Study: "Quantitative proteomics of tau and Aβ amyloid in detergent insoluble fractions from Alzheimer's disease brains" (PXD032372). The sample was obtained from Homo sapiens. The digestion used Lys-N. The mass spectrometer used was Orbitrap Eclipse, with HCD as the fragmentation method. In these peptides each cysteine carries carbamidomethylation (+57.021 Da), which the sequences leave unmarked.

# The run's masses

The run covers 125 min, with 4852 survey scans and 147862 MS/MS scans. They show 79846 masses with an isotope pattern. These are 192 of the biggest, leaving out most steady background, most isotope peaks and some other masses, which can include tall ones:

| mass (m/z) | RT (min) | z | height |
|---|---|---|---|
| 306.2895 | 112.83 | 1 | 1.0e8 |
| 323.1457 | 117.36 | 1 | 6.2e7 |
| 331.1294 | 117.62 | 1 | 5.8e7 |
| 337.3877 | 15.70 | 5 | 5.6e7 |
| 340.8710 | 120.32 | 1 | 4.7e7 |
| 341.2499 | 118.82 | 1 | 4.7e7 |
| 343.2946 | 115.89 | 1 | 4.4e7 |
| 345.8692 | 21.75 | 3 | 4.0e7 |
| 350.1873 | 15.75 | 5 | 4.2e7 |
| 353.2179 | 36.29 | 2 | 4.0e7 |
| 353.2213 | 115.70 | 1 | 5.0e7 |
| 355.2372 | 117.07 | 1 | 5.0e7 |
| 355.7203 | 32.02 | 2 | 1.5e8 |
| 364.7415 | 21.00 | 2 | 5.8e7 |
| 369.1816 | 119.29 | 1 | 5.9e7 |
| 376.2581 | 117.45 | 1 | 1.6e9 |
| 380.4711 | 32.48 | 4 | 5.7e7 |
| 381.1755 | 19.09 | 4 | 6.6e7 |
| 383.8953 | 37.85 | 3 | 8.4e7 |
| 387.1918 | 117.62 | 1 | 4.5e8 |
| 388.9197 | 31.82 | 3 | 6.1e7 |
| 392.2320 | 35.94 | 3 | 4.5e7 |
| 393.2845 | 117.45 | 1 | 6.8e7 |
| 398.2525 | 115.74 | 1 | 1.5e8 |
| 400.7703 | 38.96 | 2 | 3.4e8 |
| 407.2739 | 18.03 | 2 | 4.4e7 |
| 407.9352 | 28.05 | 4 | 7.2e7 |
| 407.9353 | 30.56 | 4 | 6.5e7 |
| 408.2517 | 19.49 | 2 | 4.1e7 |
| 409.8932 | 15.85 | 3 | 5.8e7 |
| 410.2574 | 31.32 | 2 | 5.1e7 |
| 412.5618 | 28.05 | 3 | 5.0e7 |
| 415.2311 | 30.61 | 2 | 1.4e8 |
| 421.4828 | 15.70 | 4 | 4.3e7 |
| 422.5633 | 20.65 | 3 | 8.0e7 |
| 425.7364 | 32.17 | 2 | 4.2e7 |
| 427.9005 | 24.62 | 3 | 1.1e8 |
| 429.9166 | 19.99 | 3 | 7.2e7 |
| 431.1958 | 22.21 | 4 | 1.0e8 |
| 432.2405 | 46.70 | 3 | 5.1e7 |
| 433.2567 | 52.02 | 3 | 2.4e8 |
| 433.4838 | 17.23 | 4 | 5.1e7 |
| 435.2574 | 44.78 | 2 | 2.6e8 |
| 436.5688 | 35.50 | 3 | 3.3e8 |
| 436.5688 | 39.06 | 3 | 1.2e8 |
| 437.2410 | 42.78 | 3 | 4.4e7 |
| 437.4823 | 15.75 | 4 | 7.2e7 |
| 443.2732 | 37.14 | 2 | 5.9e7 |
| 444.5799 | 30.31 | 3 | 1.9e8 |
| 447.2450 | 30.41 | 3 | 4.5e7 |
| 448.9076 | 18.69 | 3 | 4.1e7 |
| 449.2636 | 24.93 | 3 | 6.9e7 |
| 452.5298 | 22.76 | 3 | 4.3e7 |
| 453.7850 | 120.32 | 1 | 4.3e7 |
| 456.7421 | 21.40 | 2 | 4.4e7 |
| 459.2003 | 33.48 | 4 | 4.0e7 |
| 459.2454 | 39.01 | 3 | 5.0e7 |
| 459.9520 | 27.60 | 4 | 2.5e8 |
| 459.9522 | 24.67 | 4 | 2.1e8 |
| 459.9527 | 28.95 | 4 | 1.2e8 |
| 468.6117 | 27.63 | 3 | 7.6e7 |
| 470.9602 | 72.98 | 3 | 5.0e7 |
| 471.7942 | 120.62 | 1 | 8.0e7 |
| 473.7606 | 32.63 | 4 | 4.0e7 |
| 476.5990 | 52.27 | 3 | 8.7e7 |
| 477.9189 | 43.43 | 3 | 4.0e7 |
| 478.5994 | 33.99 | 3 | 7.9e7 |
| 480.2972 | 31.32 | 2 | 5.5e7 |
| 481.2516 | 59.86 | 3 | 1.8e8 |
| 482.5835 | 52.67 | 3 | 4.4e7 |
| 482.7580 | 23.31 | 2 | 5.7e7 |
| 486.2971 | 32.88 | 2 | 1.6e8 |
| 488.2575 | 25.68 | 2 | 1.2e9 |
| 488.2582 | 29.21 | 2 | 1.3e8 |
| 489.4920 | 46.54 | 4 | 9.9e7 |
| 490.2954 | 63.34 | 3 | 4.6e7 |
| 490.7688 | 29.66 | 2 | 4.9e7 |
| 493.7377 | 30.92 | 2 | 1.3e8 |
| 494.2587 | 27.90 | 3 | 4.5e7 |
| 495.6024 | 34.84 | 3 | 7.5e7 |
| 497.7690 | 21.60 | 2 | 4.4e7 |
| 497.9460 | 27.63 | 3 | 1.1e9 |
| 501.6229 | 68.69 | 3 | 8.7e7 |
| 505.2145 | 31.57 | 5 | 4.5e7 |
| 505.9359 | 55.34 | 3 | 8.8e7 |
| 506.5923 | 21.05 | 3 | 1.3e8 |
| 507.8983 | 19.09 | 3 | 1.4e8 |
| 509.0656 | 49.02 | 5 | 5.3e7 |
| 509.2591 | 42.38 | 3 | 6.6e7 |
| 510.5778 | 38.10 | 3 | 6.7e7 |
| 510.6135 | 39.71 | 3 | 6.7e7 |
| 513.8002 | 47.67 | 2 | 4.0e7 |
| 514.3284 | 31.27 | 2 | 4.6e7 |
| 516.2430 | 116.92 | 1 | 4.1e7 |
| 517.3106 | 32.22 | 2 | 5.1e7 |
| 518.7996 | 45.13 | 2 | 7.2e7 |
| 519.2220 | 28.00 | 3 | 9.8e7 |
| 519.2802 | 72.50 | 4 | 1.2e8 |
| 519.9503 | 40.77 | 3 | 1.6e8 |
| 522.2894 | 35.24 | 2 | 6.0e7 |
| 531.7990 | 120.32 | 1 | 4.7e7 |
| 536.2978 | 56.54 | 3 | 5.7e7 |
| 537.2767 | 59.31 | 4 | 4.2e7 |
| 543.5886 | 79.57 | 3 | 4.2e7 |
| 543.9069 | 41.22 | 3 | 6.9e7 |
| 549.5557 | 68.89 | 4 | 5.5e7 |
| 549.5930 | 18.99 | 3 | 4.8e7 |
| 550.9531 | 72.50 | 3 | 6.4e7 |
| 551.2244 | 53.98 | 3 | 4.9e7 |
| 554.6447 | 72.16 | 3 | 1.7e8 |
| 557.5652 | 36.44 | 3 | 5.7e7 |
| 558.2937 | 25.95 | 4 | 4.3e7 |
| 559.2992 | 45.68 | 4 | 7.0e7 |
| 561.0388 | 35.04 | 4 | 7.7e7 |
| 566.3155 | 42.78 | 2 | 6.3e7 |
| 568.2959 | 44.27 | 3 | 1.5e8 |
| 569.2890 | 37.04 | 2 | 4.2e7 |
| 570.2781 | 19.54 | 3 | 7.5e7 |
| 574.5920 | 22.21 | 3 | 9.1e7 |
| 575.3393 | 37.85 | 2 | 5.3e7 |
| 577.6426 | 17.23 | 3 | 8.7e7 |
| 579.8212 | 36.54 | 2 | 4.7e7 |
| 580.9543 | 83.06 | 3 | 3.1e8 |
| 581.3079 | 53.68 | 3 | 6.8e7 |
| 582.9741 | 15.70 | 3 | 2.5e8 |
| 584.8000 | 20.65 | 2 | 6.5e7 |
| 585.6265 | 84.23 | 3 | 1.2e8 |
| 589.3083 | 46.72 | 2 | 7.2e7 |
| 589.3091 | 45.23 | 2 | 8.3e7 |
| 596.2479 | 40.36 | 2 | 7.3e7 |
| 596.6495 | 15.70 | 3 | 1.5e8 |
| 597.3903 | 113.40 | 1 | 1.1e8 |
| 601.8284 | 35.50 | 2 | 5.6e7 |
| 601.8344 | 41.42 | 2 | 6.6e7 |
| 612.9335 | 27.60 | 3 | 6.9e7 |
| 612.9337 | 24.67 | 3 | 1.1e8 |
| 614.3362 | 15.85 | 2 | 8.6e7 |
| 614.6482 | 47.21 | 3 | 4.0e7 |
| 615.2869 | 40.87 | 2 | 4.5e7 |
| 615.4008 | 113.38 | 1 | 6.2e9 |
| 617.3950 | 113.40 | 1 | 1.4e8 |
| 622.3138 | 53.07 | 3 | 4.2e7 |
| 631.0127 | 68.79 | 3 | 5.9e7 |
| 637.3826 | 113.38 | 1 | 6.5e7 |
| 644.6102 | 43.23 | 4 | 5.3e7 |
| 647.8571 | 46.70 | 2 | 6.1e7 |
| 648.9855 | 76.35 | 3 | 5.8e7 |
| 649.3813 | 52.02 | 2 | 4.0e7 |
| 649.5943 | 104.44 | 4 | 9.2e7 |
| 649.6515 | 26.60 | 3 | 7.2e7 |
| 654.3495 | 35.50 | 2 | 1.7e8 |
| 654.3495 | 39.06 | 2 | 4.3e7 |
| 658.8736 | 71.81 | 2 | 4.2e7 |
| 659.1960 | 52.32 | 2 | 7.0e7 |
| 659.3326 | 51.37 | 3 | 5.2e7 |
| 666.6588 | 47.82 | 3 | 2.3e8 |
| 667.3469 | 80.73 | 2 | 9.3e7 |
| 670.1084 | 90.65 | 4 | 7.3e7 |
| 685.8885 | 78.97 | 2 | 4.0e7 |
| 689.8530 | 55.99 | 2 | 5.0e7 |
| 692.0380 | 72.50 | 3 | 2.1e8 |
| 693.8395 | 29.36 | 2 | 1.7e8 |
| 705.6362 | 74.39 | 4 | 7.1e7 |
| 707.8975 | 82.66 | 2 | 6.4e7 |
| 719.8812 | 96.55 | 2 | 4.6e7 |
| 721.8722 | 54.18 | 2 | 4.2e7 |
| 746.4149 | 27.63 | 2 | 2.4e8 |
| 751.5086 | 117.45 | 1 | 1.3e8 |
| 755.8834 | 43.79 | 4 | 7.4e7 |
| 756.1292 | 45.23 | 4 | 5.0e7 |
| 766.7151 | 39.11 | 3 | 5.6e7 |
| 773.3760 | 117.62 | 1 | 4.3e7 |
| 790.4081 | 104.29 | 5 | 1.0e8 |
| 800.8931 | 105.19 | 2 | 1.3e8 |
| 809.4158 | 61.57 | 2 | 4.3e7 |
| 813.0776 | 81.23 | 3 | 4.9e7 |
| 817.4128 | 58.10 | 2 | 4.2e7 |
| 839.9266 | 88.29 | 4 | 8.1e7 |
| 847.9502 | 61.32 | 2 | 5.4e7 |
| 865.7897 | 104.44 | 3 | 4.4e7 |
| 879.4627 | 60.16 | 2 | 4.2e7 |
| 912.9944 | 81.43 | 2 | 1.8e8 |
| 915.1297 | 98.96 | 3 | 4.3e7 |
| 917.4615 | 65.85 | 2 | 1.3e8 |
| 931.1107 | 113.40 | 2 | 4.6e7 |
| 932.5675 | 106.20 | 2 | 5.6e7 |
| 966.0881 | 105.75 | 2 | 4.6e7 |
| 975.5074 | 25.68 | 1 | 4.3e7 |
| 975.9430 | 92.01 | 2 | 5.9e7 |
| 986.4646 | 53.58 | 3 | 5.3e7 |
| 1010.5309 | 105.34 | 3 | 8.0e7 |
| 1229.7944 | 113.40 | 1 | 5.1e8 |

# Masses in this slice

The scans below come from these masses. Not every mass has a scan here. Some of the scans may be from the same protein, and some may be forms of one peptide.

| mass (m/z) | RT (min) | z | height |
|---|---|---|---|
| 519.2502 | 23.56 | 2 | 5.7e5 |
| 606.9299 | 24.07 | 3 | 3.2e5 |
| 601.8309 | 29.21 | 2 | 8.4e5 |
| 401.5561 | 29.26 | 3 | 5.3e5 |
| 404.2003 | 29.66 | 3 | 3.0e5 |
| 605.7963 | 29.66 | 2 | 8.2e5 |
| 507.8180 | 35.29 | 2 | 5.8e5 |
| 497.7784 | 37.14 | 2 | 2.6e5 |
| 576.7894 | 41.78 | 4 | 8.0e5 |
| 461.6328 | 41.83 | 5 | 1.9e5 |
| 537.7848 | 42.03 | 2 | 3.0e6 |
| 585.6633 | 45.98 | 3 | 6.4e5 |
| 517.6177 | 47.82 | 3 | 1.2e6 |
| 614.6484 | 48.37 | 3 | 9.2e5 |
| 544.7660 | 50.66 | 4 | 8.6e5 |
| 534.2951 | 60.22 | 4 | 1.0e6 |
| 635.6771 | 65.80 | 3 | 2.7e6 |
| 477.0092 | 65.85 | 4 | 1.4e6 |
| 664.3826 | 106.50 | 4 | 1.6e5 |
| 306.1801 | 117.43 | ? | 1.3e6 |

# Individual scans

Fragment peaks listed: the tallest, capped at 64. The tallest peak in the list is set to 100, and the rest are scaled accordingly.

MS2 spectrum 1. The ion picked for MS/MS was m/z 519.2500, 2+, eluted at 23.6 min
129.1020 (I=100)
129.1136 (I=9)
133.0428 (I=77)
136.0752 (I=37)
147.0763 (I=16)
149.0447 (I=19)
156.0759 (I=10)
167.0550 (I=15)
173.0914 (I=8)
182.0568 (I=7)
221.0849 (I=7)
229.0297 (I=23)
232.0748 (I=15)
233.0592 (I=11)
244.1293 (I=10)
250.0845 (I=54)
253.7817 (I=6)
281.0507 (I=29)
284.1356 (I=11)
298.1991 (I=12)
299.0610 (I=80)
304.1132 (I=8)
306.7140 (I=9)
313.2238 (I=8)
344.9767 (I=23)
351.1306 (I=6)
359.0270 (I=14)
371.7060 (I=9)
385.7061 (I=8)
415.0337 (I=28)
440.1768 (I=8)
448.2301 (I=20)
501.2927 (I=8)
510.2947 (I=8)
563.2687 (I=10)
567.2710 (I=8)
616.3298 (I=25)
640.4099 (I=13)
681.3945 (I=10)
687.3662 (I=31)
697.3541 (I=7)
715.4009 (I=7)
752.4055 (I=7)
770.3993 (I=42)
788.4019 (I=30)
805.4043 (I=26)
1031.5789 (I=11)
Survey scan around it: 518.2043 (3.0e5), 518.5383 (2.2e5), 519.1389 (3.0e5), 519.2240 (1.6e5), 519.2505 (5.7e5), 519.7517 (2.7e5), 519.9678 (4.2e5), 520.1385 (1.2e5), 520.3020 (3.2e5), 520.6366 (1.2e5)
Ranked matches:
- KALSTDATCA 0.90
Source protein: Ephrin type-A receptor 4 (EPHA4, P54764)
Identified fragments: [(133.0428, "C(cam) immonium"), (232.0748, "y2-H2O"), (250.0845, "y2"), (304.1132, "int(STD)"), (313.2238, "b3"), (351.1306, "y3"), (385.7061, "b8-H2O²⁺"), (616.3298, "b6"), (687.3662, "b7"), (770.3993, "b8-H2O"), (788.4019, "b8")]

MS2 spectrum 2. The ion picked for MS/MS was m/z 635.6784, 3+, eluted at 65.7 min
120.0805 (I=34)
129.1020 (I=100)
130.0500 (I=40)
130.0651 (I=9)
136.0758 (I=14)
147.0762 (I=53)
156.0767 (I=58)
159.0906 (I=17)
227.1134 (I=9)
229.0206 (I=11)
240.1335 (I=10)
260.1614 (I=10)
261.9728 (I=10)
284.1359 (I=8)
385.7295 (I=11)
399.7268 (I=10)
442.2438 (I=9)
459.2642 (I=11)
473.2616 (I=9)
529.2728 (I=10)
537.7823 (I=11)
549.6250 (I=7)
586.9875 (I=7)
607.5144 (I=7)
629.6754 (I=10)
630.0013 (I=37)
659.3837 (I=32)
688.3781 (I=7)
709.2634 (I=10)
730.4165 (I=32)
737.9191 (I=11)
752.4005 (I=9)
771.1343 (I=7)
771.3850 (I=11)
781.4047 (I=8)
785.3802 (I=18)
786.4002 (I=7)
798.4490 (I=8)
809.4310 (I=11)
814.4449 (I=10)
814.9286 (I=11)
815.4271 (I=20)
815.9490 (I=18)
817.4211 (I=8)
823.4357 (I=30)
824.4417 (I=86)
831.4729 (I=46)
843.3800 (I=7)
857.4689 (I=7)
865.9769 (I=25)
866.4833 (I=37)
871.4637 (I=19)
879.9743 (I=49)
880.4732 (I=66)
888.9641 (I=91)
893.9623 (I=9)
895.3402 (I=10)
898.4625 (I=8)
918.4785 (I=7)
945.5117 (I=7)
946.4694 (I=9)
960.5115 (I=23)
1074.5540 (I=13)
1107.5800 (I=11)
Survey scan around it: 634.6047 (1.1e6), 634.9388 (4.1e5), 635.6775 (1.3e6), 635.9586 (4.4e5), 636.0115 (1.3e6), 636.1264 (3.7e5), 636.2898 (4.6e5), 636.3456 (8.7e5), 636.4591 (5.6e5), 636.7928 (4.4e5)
Ranked matches:
- KEGVREVFETATRAALQ 0.99
Source protein: Rho-related GTP-binding protein RhoB (RHOB, P62745)
Identified fragments: [(120.0805, "F immonium"), (130.0500, "y1-NH3"), (147.0762, "y1"), (240.1335, "b2-H2O"), (260.1614, "y2"), (399.7268, "b7²⁺"), (442.2438, "int(EGVR)"), (473.2616, "b8²⁺"), (529.2728, "b9-NH3²⁺"), (537.7823, "b9²⁺"), (629.6754, "parent-H2O³⁺"), (630.0013, "parent-NH3³⁺"), (659.3837, "y6"), (730.4165, "y7"), (752.4005, "b13²⁺"), (798.4490, "b7"), (814.4449, "y8-NH3"), (814.9286, "b15-NH3²⁺"), (815.4271, "b15-NH3²⁺ isotope"), (823.4357, "b15²⁺"), (824.4417, "y15²⁺"), (831.4729, "y8"), (871.4637, "b16-NH3²⁺"), (879.9743, "b16²⁺"), (880.4732, "b16²⁺ isotope"), (888.9641, "y16²⁺"), (945.5117, "b8"), (960.5115, "y9"), (1074.5540, "b9"), (1107.5800, "y10")]

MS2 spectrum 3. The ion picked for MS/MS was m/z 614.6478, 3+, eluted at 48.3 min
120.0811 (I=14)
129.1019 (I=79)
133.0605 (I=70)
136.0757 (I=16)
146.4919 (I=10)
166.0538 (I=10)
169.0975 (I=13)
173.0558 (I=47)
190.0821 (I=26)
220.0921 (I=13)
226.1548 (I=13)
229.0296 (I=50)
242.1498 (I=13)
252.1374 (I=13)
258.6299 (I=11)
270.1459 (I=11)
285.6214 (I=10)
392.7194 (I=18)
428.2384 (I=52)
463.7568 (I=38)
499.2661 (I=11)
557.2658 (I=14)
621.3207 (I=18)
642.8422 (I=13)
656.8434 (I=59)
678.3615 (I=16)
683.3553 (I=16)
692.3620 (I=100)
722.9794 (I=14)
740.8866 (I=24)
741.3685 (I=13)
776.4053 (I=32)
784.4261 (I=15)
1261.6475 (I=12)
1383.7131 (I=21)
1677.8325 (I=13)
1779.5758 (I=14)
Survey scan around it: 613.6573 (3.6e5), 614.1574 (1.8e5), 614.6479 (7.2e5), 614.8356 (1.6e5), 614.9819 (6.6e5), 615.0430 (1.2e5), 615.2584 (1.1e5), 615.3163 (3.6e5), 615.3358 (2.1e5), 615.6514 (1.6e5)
Ranked matches:
- KPVWYAGRDPAAAPATGN 0.90
Source protein: 2-oxoglutarate dehydrogenase complex component E1 (OGDH, Q02218)
Identified fragments: [(133.0605, "y1"), (136.0757, "Y immonium"), (169.0975, "int(PA)"), (173.0558, "y2-NH3"), (190.0821, "y2"), (226.1548, "b2"), (270.1459, "int(PAT)"), (621.3207, "b11²⁺"), (656.8434, "b12²⁺"), (683.3553, "b13-H2O²⁺"), (692.3620, "b13²⁺"), (740.8866, "b14²⁺"), (776.4053, "b15²⁺"), (1383.7131, "b13")]

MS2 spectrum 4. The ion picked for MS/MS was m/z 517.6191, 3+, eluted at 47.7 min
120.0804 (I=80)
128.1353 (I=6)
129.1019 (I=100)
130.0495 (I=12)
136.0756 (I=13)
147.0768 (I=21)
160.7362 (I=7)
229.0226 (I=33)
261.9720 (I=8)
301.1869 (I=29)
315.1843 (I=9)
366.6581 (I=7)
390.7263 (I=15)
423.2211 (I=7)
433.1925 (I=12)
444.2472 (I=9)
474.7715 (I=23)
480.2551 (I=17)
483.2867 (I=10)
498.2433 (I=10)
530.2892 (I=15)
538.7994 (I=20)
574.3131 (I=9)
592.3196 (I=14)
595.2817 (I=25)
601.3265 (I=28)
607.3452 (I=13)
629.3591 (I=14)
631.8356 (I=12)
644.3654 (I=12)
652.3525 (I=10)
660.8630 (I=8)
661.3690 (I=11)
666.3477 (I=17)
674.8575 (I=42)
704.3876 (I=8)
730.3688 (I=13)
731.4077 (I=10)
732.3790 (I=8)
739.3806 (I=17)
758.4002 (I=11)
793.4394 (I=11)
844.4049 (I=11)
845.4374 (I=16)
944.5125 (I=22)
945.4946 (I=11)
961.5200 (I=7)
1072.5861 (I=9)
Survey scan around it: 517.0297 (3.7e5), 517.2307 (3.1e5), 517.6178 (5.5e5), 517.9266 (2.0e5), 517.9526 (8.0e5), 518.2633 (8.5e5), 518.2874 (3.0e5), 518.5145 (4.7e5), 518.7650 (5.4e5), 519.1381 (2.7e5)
Ranked matches:
- KKGSEVESVKEFLA 0.99
Source protein: cAMP-dependent protein kinase catalytic subunit beta (PRKACB, P22694)
Identified fragments: [(120.0804, "F immonium"), (129.1019, "b2²⁺"), (315.1843, "b6²⁺"), (423.2211, "b8²⁺"), (444.2472, "int(ESVK)"), (530.2892, "b5"), (592.3196, "b11-H2O²⁺"), (601.3265, "b11²⁺"), (607.3452, "y5"), (629.3591, "b6"), (666.3477, "b12-NH3²⁺"), (674.8575, "b12²⁺"), (731.4077, "b13²⁺"), (758.4002, "b7"), (793.4394, "y7"), (845.4374, "b8"), (944.5125, "b9"), (1072.5861, "b10")]

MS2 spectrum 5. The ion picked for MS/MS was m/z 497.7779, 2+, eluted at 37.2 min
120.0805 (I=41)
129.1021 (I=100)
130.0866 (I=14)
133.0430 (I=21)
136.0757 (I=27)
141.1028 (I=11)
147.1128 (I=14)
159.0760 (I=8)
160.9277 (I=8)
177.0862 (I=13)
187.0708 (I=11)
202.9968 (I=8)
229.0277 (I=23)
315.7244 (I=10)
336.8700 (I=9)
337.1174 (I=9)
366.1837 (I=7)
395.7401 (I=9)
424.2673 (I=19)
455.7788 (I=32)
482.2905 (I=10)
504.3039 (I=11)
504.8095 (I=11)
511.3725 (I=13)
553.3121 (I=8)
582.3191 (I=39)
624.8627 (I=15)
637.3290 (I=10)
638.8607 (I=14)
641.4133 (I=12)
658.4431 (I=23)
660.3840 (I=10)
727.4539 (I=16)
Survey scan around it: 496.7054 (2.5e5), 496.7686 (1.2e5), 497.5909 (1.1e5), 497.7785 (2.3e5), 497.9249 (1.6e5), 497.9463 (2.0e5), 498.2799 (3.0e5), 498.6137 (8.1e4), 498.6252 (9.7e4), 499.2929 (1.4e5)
Ranked matches:
- KRLLFCTG 0.80
Source protein: 2-oxoglutarate dehydrogenase complex component E1 (OGDH, Q02218), if the peptide is right
Identified fragments: [(120.0805, "F immonium"), (133.0430, "C(cam) immonium"), (159.0760, "y2-H2O"), (177.0862, "y2"), (337.1174, "y3"), (511.3725, "b4"), (641.4133, "b5-NH3"), (658.4431, "b5")]

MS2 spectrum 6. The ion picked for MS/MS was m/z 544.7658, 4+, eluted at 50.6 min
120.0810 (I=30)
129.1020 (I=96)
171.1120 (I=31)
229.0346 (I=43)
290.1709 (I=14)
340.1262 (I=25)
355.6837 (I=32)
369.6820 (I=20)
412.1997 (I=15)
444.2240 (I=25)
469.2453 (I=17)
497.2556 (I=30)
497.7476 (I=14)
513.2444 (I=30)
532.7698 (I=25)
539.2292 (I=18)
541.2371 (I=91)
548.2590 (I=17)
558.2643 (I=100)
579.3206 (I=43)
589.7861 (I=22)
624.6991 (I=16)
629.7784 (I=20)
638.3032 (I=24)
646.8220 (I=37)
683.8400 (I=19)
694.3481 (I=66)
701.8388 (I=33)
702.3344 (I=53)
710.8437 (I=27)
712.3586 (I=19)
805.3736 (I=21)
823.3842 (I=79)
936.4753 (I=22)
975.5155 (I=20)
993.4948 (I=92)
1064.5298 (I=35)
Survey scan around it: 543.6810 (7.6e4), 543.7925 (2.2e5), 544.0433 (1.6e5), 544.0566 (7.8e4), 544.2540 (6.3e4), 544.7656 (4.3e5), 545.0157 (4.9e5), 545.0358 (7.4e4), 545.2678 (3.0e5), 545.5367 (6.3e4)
Ranked matches:
- KWENPTQNNAGLEDFERK 0.99
Source protein: cAMP-dependent protein kinase catalytic subunit beta (PRKACB, P22694)
Identified fragments: [(120.0810, "F immonium"), (129.1020, "y1-H2O"), (171.1120, "int(GL)"), (290.1709, "y4²⁺"), (369.6820, "b6-H2O²⁺"), (412.1997, "y6²⁺"), (444.2240, "b3"), (497.2556, "y8²⁺"), (532.7698, "y9²⁺"), (541.2371, "b4-NH3"), (558.2643, "b4"), (579.3206, "y4"), (589.7861, "y10²⁺"), (638.3032, "b5-NH3"), (646.8220, "y11²⁺"), (694.3481, "y5"), (701.8388, "y12-H2O²⁺"), (702.3344, "y12-NH3²⁺"), (710.8437, "y12²⁺"), (805.3736, "y6-H2O"), (823.3842, "y6"), (936.4753, "y7"), (993.4948, "y8"), (1064.5298, "y9")]

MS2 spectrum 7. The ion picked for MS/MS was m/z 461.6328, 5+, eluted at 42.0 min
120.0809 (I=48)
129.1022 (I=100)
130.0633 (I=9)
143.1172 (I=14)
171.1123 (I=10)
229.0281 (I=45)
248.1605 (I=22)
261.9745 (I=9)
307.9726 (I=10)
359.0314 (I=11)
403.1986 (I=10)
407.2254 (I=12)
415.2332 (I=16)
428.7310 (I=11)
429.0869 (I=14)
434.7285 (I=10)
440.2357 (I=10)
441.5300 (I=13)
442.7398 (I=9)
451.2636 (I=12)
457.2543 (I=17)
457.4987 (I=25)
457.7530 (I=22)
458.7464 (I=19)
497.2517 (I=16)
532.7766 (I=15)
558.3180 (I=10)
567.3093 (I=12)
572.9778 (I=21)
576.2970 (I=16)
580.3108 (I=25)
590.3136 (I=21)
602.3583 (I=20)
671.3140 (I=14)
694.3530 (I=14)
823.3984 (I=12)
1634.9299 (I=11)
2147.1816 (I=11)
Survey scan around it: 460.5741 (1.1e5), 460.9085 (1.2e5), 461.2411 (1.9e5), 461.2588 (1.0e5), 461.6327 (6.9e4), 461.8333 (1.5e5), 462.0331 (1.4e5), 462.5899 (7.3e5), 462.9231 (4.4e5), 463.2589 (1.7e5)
Against scan 6, the neutral mass is about 128.09 Da heavier. Recurring here: that scan's y5, y6, y8²⁺ and y9²⁺.
Ranked matches:
- KKWENPTQNNAGLEDFERK 0.90
Source protein: cAMP-dependent protein kinase catalytic subunit beta (PRKACB, P22694)
Identified fragments: [(120.0809, "F immonium"), (129.1022, "b2²⁺"), (403.1986, "y6-H2O²⁺"), (415.2332, "y3-NH3"), (442.7398, "b7²⁺"), (497.2517, "y8²⁺"), (532.7766, "y9²⁺"), (694.3530, "y5"), (823.3984, "y6")]

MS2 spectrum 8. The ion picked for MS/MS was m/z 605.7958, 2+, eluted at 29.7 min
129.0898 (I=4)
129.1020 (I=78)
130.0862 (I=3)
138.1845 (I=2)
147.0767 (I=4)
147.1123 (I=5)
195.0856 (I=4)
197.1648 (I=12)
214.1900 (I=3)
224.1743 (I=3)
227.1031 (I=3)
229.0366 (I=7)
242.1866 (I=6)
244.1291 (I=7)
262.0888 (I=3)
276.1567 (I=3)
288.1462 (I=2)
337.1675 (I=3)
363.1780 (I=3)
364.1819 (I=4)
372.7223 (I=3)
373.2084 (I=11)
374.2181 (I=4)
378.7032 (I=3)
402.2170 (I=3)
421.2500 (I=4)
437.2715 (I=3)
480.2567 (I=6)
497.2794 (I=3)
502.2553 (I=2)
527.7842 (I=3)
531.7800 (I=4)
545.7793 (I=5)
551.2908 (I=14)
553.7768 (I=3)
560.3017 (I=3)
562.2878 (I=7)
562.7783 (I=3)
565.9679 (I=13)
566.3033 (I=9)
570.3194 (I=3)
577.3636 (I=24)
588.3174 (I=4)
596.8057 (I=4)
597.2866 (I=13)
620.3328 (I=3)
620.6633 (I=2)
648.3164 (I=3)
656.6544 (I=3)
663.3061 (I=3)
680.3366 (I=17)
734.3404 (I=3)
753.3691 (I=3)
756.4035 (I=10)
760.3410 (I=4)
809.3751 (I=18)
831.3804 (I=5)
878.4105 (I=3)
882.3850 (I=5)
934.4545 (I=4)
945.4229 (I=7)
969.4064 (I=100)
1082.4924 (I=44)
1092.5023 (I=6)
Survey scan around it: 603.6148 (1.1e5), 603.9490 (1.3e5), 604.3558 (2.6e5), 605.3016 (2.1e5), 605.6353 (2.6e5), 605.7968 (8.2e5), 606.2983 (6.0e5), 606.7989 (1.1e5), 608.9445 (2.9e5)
Ranked matches:
- KICEEAFARS 0.99
Source protein: 2-oxoglutarate dehydrogenase complex component E1 (OGDH, Q02218)
Identified fragments: [(214.1900, "a2"), (224.1743, "b2-H2O"), (242.1866, "b2"), (374.2181, "a3"), (402.2170, "b3"), (480.2567, "y4"), (551.2908, "y5"), (597.2866, "parent-NH3²⁺"), (663.3061, "y6-NH3"), (680.3366, "y6"), (809.3751, "y7"), (878.4105, "b7"), (969.4064, "y8"), (1082.4924, "y9")]

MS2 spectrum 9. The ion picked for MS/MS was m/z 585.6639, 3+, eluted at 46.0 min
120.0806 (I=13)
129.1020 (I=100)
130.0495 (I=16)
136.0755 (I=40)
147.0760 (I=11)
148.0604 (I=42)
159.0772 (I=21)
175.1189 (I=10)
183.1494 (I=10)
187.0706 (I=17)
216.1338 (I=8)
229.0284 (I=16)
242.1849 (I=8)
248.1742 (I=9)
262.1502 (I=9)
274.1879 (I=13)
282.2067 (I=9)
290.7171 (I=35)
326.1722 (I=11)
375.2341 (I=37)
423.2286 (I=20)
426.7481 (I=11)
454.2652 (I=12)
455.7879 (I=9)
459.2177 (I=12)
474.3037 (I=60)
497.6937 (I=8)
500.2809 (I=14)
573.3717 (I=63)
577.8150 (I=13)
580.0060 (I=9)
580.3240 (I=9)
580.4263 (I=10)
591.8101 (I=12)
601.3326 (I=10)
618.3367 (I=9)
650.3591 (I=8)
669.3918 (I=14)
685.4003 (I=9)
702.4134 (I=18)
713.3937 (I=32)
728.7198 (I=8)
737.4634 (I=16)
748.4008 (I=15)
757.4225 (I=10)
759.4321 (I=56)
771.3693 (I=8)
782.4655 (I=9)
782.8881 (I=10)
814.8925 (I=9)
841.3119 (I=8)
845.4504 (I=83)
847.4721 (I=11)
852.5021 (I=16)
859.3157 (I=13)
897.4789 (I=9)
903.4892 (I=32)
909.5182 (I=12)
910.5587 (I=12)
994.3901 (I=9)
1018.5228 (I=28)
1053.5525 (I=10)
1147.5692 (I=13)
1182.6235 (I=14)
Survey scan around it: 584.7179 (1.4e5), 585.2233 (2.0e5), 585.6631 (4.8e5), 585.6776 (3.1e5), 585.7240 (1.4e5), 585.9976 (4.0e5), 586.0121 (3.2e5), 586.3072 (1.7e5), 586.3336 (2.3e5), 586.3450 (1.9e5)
Ranked matches:
- KRIPIEDGSGEVVLSR 0.99
Source protein: Complement C3 (C3, P01024)
Identified fragments: [(175.1189, "y1"), (248.1742, "b4²⁺"), (262.1502, "y2"), (375.2341, "y3"), (426.7481, "b7²⁺"), (474.3037, "y4"), (573.3717, "y5"), (591.8101, "b11²⁺"), (685.4003, "y6-NH3"), (702.4134, "y6"), (737.4634, "b6"), (759.4321, "y7"), (852.5021, "b7"), (903.4892, "y9"), (909.5182, "b8"), (1018.5228, "y10"), (1053.5525, "b10"), (1147.5692, "y11"), (1182.6235, "b11")]
Probable second peptide in the scan: KISKPDLKPFTPEVR/3 at m/z 585.68, with b2 242.1849, y2 274.1879, y4 500.2809, y5 601.3326, b6 669.3918, y6 748.4008, y7 845.4504

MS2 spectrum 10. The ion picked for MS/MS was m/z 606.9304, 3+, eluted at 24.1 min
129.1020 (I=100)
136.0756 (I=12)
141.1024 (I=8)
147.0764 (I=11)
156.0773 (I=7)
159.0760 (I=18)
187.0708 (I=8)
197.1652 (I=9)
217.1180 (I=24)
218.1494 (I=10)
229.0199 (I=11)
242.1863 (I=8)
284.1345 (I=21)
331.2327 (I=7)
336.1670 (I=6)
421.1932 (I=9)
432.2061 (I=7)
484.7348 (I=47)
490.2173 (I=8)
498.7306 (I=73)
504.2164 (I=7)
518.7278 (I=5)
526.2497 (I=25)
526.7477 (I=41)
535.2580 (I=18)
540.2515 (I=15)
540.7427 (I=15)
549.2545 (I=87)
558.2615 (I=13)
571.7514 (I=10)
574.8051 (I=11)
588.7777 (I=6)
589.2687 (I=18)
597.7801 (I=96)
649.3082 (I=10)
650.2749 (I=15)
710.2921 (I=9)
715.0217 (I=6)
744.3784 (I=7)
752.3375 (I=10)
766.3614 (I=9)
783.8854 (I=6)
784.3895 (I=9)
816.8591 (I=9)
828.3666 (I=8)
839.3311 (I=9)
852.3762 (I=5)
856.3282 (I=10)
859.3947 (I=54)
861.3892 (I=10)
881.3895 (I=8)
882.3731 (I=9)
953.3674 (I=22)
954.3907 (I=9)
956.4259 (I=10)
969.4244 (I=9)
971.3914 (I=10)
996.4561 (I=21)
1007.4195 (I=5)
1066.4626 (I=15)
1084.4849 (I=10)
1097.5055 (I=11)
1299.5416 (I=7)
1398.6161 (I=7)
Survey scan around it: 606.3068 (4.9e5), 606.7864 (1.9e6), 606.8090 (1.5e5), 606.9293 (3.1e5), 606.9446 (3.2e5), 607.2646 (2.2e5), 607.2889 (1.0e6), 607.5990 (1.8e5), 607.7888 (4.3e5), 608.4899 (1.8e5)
Ranked matches: no confident match

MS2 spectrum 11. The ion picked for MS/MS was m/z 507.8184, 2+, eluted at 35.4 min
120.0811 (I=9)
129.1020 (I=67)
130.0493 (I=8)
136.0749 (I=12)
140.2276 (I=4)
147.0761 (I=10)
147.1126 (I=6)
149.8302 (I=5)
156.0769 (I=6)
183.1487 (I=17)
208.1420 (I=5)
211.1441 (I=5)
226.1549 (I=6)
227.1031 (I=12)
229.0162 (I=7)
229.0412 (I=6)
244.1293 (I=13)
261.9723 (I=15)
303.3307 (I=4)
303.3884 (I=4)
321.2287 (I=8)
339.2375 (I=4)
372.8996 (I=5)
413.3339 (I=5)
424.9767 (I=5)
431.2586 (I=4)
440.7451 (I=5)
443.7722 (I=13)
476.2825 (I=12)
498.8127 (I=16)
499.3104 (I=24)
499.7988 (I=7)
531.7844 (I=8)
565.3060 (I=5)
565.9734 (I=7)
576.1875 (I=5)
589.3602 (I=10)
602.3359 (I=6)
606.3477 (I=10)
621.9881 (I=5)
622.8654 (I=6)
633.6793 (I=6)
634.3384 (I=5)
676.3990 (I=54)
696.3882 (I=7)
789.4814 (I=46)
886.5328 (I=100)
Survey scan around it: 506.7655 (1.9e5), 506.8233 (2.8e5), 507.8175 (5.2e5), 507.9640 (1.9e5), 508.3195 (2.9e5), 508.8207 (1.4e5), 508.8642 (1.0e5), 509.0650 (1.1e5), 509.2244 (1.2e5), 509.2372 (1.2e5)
Ranked matches:
- KPLSITVRT 0.95
Source protein: Complement C3 (C3, P01024)
Identified fragments: [(183.1487, "int(PL-CO)"), (208.1420, "b2-H2O"), (211.1441, "int(PL)"), (226.1549, "b2"), (321.2287, "b3-H2O"), (339.2375, "b3"), (443.7722, "y8²⁺"), (476.2825, "y4"), (498.8127, "parent-H2O²⁺"), (499.3104, "parent-NH3²⁺"), (589.3602, "y5"), (676.3990, "y6"), (789.4814, "y7"), (886.5328, "y8")]

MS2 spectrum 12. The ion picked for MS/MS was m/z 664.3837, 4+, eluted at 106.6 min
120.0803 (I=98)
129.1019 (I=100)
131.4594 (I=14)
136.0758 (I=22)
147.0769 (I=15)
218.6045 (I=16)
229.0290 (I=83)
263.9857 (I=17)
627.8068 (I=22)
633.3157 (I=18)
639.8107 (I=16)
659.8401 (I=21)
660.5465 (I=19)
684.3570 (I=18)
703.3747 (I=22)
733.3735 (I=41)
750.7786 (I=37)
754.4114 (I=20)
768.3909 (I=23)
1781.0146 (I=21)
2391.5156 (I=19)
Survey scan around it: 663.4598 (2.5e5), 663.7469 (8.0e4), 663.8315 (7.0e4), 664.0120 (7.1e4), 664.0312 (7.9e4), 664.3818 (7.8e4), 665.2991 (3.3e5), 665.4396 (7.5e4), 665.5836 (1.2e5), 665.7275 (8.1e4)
Ranked matches: no reliable match

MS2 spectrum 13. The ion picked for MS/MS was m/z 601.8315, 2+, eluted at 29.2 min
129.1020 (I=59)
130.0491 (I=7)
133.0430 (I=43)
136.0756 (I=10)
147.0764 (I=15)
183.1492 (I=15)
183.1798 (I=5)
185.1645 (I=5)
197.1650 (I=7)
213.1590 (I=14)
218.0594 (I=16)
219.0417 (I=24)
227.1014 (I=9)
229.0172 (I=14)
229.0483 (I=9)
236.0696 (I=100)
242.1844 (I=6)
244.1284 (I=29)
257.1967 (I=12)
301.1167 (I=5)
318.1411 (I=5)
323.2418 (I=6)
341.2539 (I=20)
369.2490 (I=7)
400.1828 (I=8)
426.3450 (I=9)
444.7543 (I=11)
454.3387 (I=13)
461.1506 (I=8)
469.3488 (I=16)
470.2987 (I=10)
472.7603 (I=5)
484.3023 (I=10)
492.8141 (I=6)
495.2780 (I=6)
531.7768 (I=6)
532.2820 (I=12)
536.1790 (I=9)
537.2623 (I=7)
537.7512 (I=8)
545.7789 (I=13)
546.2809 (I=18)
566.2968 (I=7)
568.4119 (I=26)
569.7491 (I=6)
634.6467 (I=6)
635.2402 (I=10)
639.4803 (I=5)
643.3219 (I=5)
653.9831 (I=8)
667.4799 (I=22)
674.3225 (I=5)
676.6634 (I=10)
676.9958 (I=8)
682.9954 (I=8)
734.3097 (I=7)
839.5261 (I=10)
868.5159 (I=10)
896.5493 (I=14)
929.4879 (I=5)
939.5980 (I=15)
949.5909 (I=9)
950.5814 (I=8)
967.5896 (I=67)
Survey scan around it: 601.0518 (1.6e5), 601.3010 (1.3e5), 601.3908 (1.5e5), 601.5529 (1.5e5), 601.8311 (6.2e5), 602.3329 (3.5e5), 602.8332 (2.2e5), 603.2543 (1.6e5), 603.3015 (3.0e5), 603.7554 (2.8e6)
Ranked matches:
- KKLVVVGDGACG 0.99
Source protein: Rho-related GTP-binding protein RhoB (RHOB, P62745)
Identified fragments: [(133.0430, "C(cam) immonium"), (218.0594, "y2-H2O"), (236.0696, "y2"), (257.1967, "b2"), (341.2539, "int(KLV)"), (461.1506, "y5-H2O"), (469.3488, "b4"), (484.3023, "b10²⁺"), (536.1790, "y6"), (568.4119, "b5"), (635.2402, "y7"), (667.4799, "b6"), (734.3097, "y8"), (839.5261, "b8"), (896.5493, "b9"), (939.5980, "a10"), (949.5909, "b10-H2O"), (950.5814, "b10-NH3"), (967.5896, "b10")]

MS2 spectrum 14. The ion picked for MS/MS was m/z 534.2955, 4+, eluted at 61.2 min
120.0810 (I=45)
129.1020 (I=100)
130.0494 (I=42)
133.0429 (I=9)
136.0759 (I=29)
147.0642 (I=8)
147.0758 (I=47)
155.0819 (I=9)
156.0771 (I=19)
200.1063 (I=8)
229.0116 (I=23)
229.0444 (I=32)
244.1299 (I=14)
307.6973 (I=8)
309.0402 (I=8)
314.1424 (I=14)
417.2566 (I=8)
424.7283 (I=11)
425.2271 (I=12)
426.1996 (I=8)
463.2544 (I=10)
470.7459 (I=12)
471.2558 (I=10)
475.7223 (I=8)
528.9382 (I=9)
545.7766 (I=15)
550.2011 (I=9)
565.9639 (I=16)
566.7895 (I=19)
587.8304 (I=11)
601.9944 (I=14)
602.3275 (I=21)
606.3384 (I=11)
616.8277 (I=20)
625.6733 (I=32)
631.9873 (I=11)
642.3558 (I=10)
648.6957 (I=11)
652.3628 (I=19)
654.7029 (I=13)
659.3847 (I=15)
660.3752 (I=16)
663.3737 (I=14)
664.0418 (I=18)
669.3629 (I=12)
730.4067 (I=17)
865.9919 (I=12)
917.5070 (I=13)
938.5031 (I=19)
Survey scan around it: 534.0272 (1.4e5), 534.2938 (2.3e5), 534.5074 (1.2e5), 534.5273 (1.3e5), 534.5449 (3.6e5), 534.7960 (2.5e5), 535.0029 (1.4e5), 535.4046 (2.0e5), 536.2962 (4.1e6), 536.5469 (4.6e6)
Compared with scan 2, this peptide measures about 229.14 Da heavier. Shared peaks include that scan's y1, y6 and y7. Shifted by that mass, divided by the ion's charge: scan 2's b8²⁺ to 587.8304 (b10²⁺ here), b9²⁺ to 652.3628 (b11²⁺ here).
Ranked matches:
- KTKEGVREVFETATRAALQ 0.90
Source protein: Rho-related GTP-binding protein RhoB (RHOB, P62745)
Identified fragments: [(120.0810, "F immonium"), (130.0494, "y1-NH3"), (147.0758, "y1"), (545.7766, "y10-NH3²⁺"), (587.8304, "b10²⁺"), (601.9944, "b16³⁺"), (602.3275, "b16³⁺ isotope"), (625.6733, "b17³⁺"), (642.3558, "y6-NH3"), (652.3628, "b11²⁺"), (659.3847, "y6"), (663.3737, "b18³⁺"), (669.3629, "y18³⁺"), (730.4067, "y7")]

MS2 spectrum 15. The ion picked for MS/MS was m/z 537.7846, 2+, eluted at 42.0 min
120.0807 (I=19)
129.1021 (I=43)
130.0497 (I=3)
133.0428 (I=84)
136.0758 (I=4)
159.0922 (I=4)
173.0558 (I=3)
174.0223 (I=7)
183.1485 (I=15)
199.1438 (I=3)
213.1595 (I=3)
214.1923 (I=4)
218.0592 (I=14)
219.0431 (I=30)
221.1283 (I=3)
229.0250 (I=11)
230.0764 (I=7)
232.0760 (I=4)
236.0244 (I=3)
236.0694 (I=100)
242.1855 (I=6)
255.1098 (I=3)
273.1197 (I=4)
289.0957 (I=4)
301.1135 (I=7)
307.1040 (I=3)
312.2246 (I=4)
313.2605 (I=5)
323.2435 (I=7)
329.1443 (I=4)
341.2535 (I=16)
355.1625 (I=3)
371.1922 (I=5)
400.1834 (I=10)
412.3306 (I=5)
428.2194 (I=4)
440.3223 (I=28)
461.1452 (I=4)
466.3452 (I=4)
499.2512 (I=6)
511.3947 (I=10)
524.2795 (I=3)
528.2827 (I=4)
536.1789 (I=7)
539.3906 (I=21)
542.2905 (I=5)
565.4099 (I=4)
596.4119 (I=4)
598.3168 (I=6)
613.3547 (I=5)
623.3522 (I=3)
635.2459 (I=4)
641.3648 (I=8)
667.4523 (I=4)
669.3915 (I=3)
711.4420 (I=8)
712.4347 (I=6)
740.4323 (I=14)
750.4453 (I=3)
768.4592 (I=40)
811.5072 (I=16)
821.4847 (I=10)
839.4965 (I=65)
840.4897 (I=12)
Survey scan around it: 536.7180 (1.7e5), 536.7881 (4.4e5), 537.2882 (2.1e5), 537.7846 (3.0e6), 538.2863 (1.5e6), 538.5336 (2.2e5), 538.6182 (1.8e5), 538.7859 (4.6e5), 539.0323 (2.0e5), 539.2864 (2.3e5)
Against scan 13, the neutral mass is about 128.09 Da lighter. The peaks in common include that scan's y2, y6 and y7. Moved by the same mass: scan 13's b4 to 341.2535 (b3 here), b5 to 440.3223 (b4 here), b6 to 539.3906 (b5 here), b8 to 711.4420 (b7 here), b9 to 768.4592 (b8 here).
Ranked matches:
- KLVVVGDGACG 0.99
Source protein: Rho-related GTP-binding protein RhoB (RHOB, P62745)
Identified fragments: [(133.0428, "C(cam) immonium"), (173.0558, "int(GD)"), (199.1438, "int(VV)"), (213.1595, "int(LV)"), (214.1923, "a2"), (218.0592, "y2-H2O"), (230.0764, "int(GDG)"), (232.0760, "int(AC)"), (236.0694, "y2"), (242.1855, "b2"), (289.0957, "y3-H2O"), (301.1135, "int(GDGA)"), (307.1040, "y3"), (313.2605, "a3"), (323.2435, "b3-H2O"), (329.1443, "int(VGDG)"), (341.2535, "b3"), (371.1922, "int(VVGD)"), (412.3306, "a4"), (440.3223, "b4"), (461.1452, "y5-H2O"), (511.3947, "a5"), (536.1789, "y6"), (539.3906, "b5"), (596.4119, "b6"), (635.2459, "y7"), (711.4420, "b7"), (750.4453, "b8-H2O"), (768.4592, "b8"), (811.5072, "a9"), (821.4847, "b9-H2O"), (839.4965, "b9")]

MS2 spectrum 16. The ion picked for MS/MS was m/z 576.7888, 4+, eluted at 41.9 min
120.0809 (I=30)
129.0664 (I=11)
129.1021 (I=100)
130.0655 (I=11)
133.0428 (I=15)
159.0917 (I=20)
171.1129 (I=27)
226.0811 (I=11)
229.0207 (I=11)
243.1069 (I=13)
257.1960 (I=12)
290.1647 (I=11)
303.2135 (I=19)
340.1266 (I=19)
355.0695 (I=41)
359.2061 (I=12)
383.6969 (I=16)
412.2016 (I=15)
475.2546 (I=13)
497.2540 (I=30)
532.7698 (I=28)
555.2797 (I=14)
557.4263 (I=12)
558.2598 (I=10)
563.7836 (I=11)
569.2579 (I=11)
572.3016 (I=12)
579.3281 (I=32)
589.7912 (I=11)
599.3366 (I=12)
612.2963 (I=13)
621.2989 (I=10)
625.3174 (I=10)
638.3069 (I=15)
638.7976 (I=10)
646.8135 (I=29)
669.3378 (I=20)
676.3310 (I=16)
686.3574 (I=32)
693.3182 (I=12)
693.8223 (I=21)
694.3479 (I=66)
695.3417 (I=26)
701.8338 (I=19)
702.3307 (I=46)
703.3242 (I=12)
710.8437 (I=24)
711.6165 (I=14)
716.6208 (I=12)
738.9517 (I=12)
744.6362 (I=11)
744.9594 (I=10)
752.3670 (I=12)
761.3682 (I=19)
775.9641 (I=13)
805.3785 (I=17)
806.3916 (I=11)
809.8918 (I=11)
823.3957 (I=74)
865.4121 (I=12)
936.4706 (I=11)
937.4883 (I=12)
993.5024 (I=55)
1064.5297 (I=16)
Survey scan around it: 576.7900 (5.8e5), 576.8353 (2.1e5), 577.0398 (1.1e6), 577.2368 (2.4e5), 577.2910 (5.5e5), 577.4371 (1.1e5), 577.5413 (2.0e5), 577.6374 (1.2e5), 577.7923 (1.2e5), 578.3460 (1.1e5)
The same neutral mass as scan 7, at another charge and at about the same time. Shared peaks include scan 7's b2²⁺, y5, y6, y8²⁺ and y9²⁺.
Ranked matches:
- KKWENPTQNNAGLEDFERK 0.99
Source protein: cAMP-dependent protein kinase catalytic subunit beta (PRKACB, P22694)
Identified fragments: [(120.0809, "F immonium"), (129.0664, "int(AG)"), (129.1021, "b2²⁺"), (159.0917, "W immonium"), (171.1129, "int(GL)"), (243.1069, "int(QN)"), (257.1960, "b2"), (290.1647, "y4²⁺"), (303.2135, "y2"), (383.6969, "b6-NH3²⁺"), (412.2016, "y6²⁺"), (497.2540, "y8²⁺"), (532.7698, "y9²⁺"), (555.2797, "b9-NH3²⁺"), (563.7836, "b9²⁺"), (579.3281, "y4"), (589.7912, "y10²⁺"), (612.2963, "b10-NH3²⁺"), (621.2989, "y16³⁺"), (638.3069, "y11-NH3²⁺"), (646.8135, "y11²⁺"), (669.3378, "b5-NH3"), (676.3310, "y5-H2O"), (686.3574, "b5"), (694.3479, "y5"), (701.8338, "y12-H2O²⁺"), (702.3307, "y12-NH3²⁺"), (710.8437, "y12²⁺"), (752.3670, "y13-H2O²⁺"), (761.3682, "y13²⁺"), (805.3785, "y6-H2O"), (809.8918, "y14²⁺"), (823.3957, "y6"), (936.4706, "y7"), (993.5024, "y8"), (1064.5297, "y9")]

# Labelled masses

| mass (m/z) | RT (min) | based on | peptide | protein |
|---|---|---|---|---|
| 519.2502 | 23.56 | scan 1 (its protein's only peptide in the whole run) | KALSTDATCA | EPHA4 (rests on one peptide) |
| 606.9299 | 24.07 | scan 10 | unassigned | - |
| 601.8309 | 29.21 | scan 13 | KKLVVVGDGACG | RHOB |
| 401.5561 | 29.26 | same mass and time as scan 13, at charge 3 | KKLVVVGDGACG | RHOB |
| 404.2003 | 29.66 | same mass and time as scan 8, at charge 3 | KICEEAFARS | OGDH |
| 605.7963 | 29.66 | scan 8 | KICEEAFARS | OGDH |
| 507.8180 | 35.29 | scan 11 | KPLSITVRT | C3 |
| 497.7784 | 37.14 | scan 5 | KRLLFCTG (uncertain) | OGDH, if the peptide is right |
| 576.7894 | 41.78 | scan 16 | KKWENPTQNNAGLEDFERK | PRKACB |
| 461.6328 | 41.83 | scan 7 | KKWENPTQNNAGLEDFERK | PRKACB |
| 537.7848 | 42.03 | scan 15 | KLVVVGDGACG | RHOB |
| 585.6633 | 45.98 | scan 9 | KRIPIEDGSGEVVLSR | C3 |
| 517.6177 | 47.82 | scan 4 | KKGSEVESVKEFLA | PRKACB |
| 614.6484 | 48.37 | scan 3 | KPVWYAGRDPAAAPATGN | OGDH |
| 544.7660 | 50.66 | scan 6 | KWENPTQNNAGLEDFERK | PRKACB |
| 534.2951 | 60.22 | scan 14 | KTKEGVREVFETATRAALQ | RHOB |
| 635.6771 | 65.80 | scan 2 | KEGVREVFETATRAALQ | RHOB |
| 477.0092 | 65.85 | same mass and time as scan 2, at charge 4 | KEGVREVFETATRAALQ | RHOB |
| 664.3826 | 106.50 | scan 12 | unassigned | - |
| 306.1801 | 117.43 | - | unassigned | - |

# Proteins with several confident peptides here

- Scans 2, 13, 14 and 15: 4 peptides of Rho-related GTP-binding protein RhoB (RHOB, P62745). These scans cover residues 6-17 and 162-180 of its 196 residues.
- Scans 3 and 8: 2 peptides of 2-oxoglutarate dehydrogenase complex component E1 (OGDH, Q02218). These scans cover residues 564-573 and 981-998 of its 1023 residues. Scan 5 may belong here too.
- Scans 4, 6, 7 and 16: 3 peptides of cAMP-dependent protein kinase catalytic subunit beta (PRKACB, P22694). These scans cover residues 8-21 and 29-47 of its 351 residues.
- Scans 9 and 11: 2 peptides of Complement C3 (C3, P01024). These scans cover residues 289-304 and 418-426 of its 1663 residues.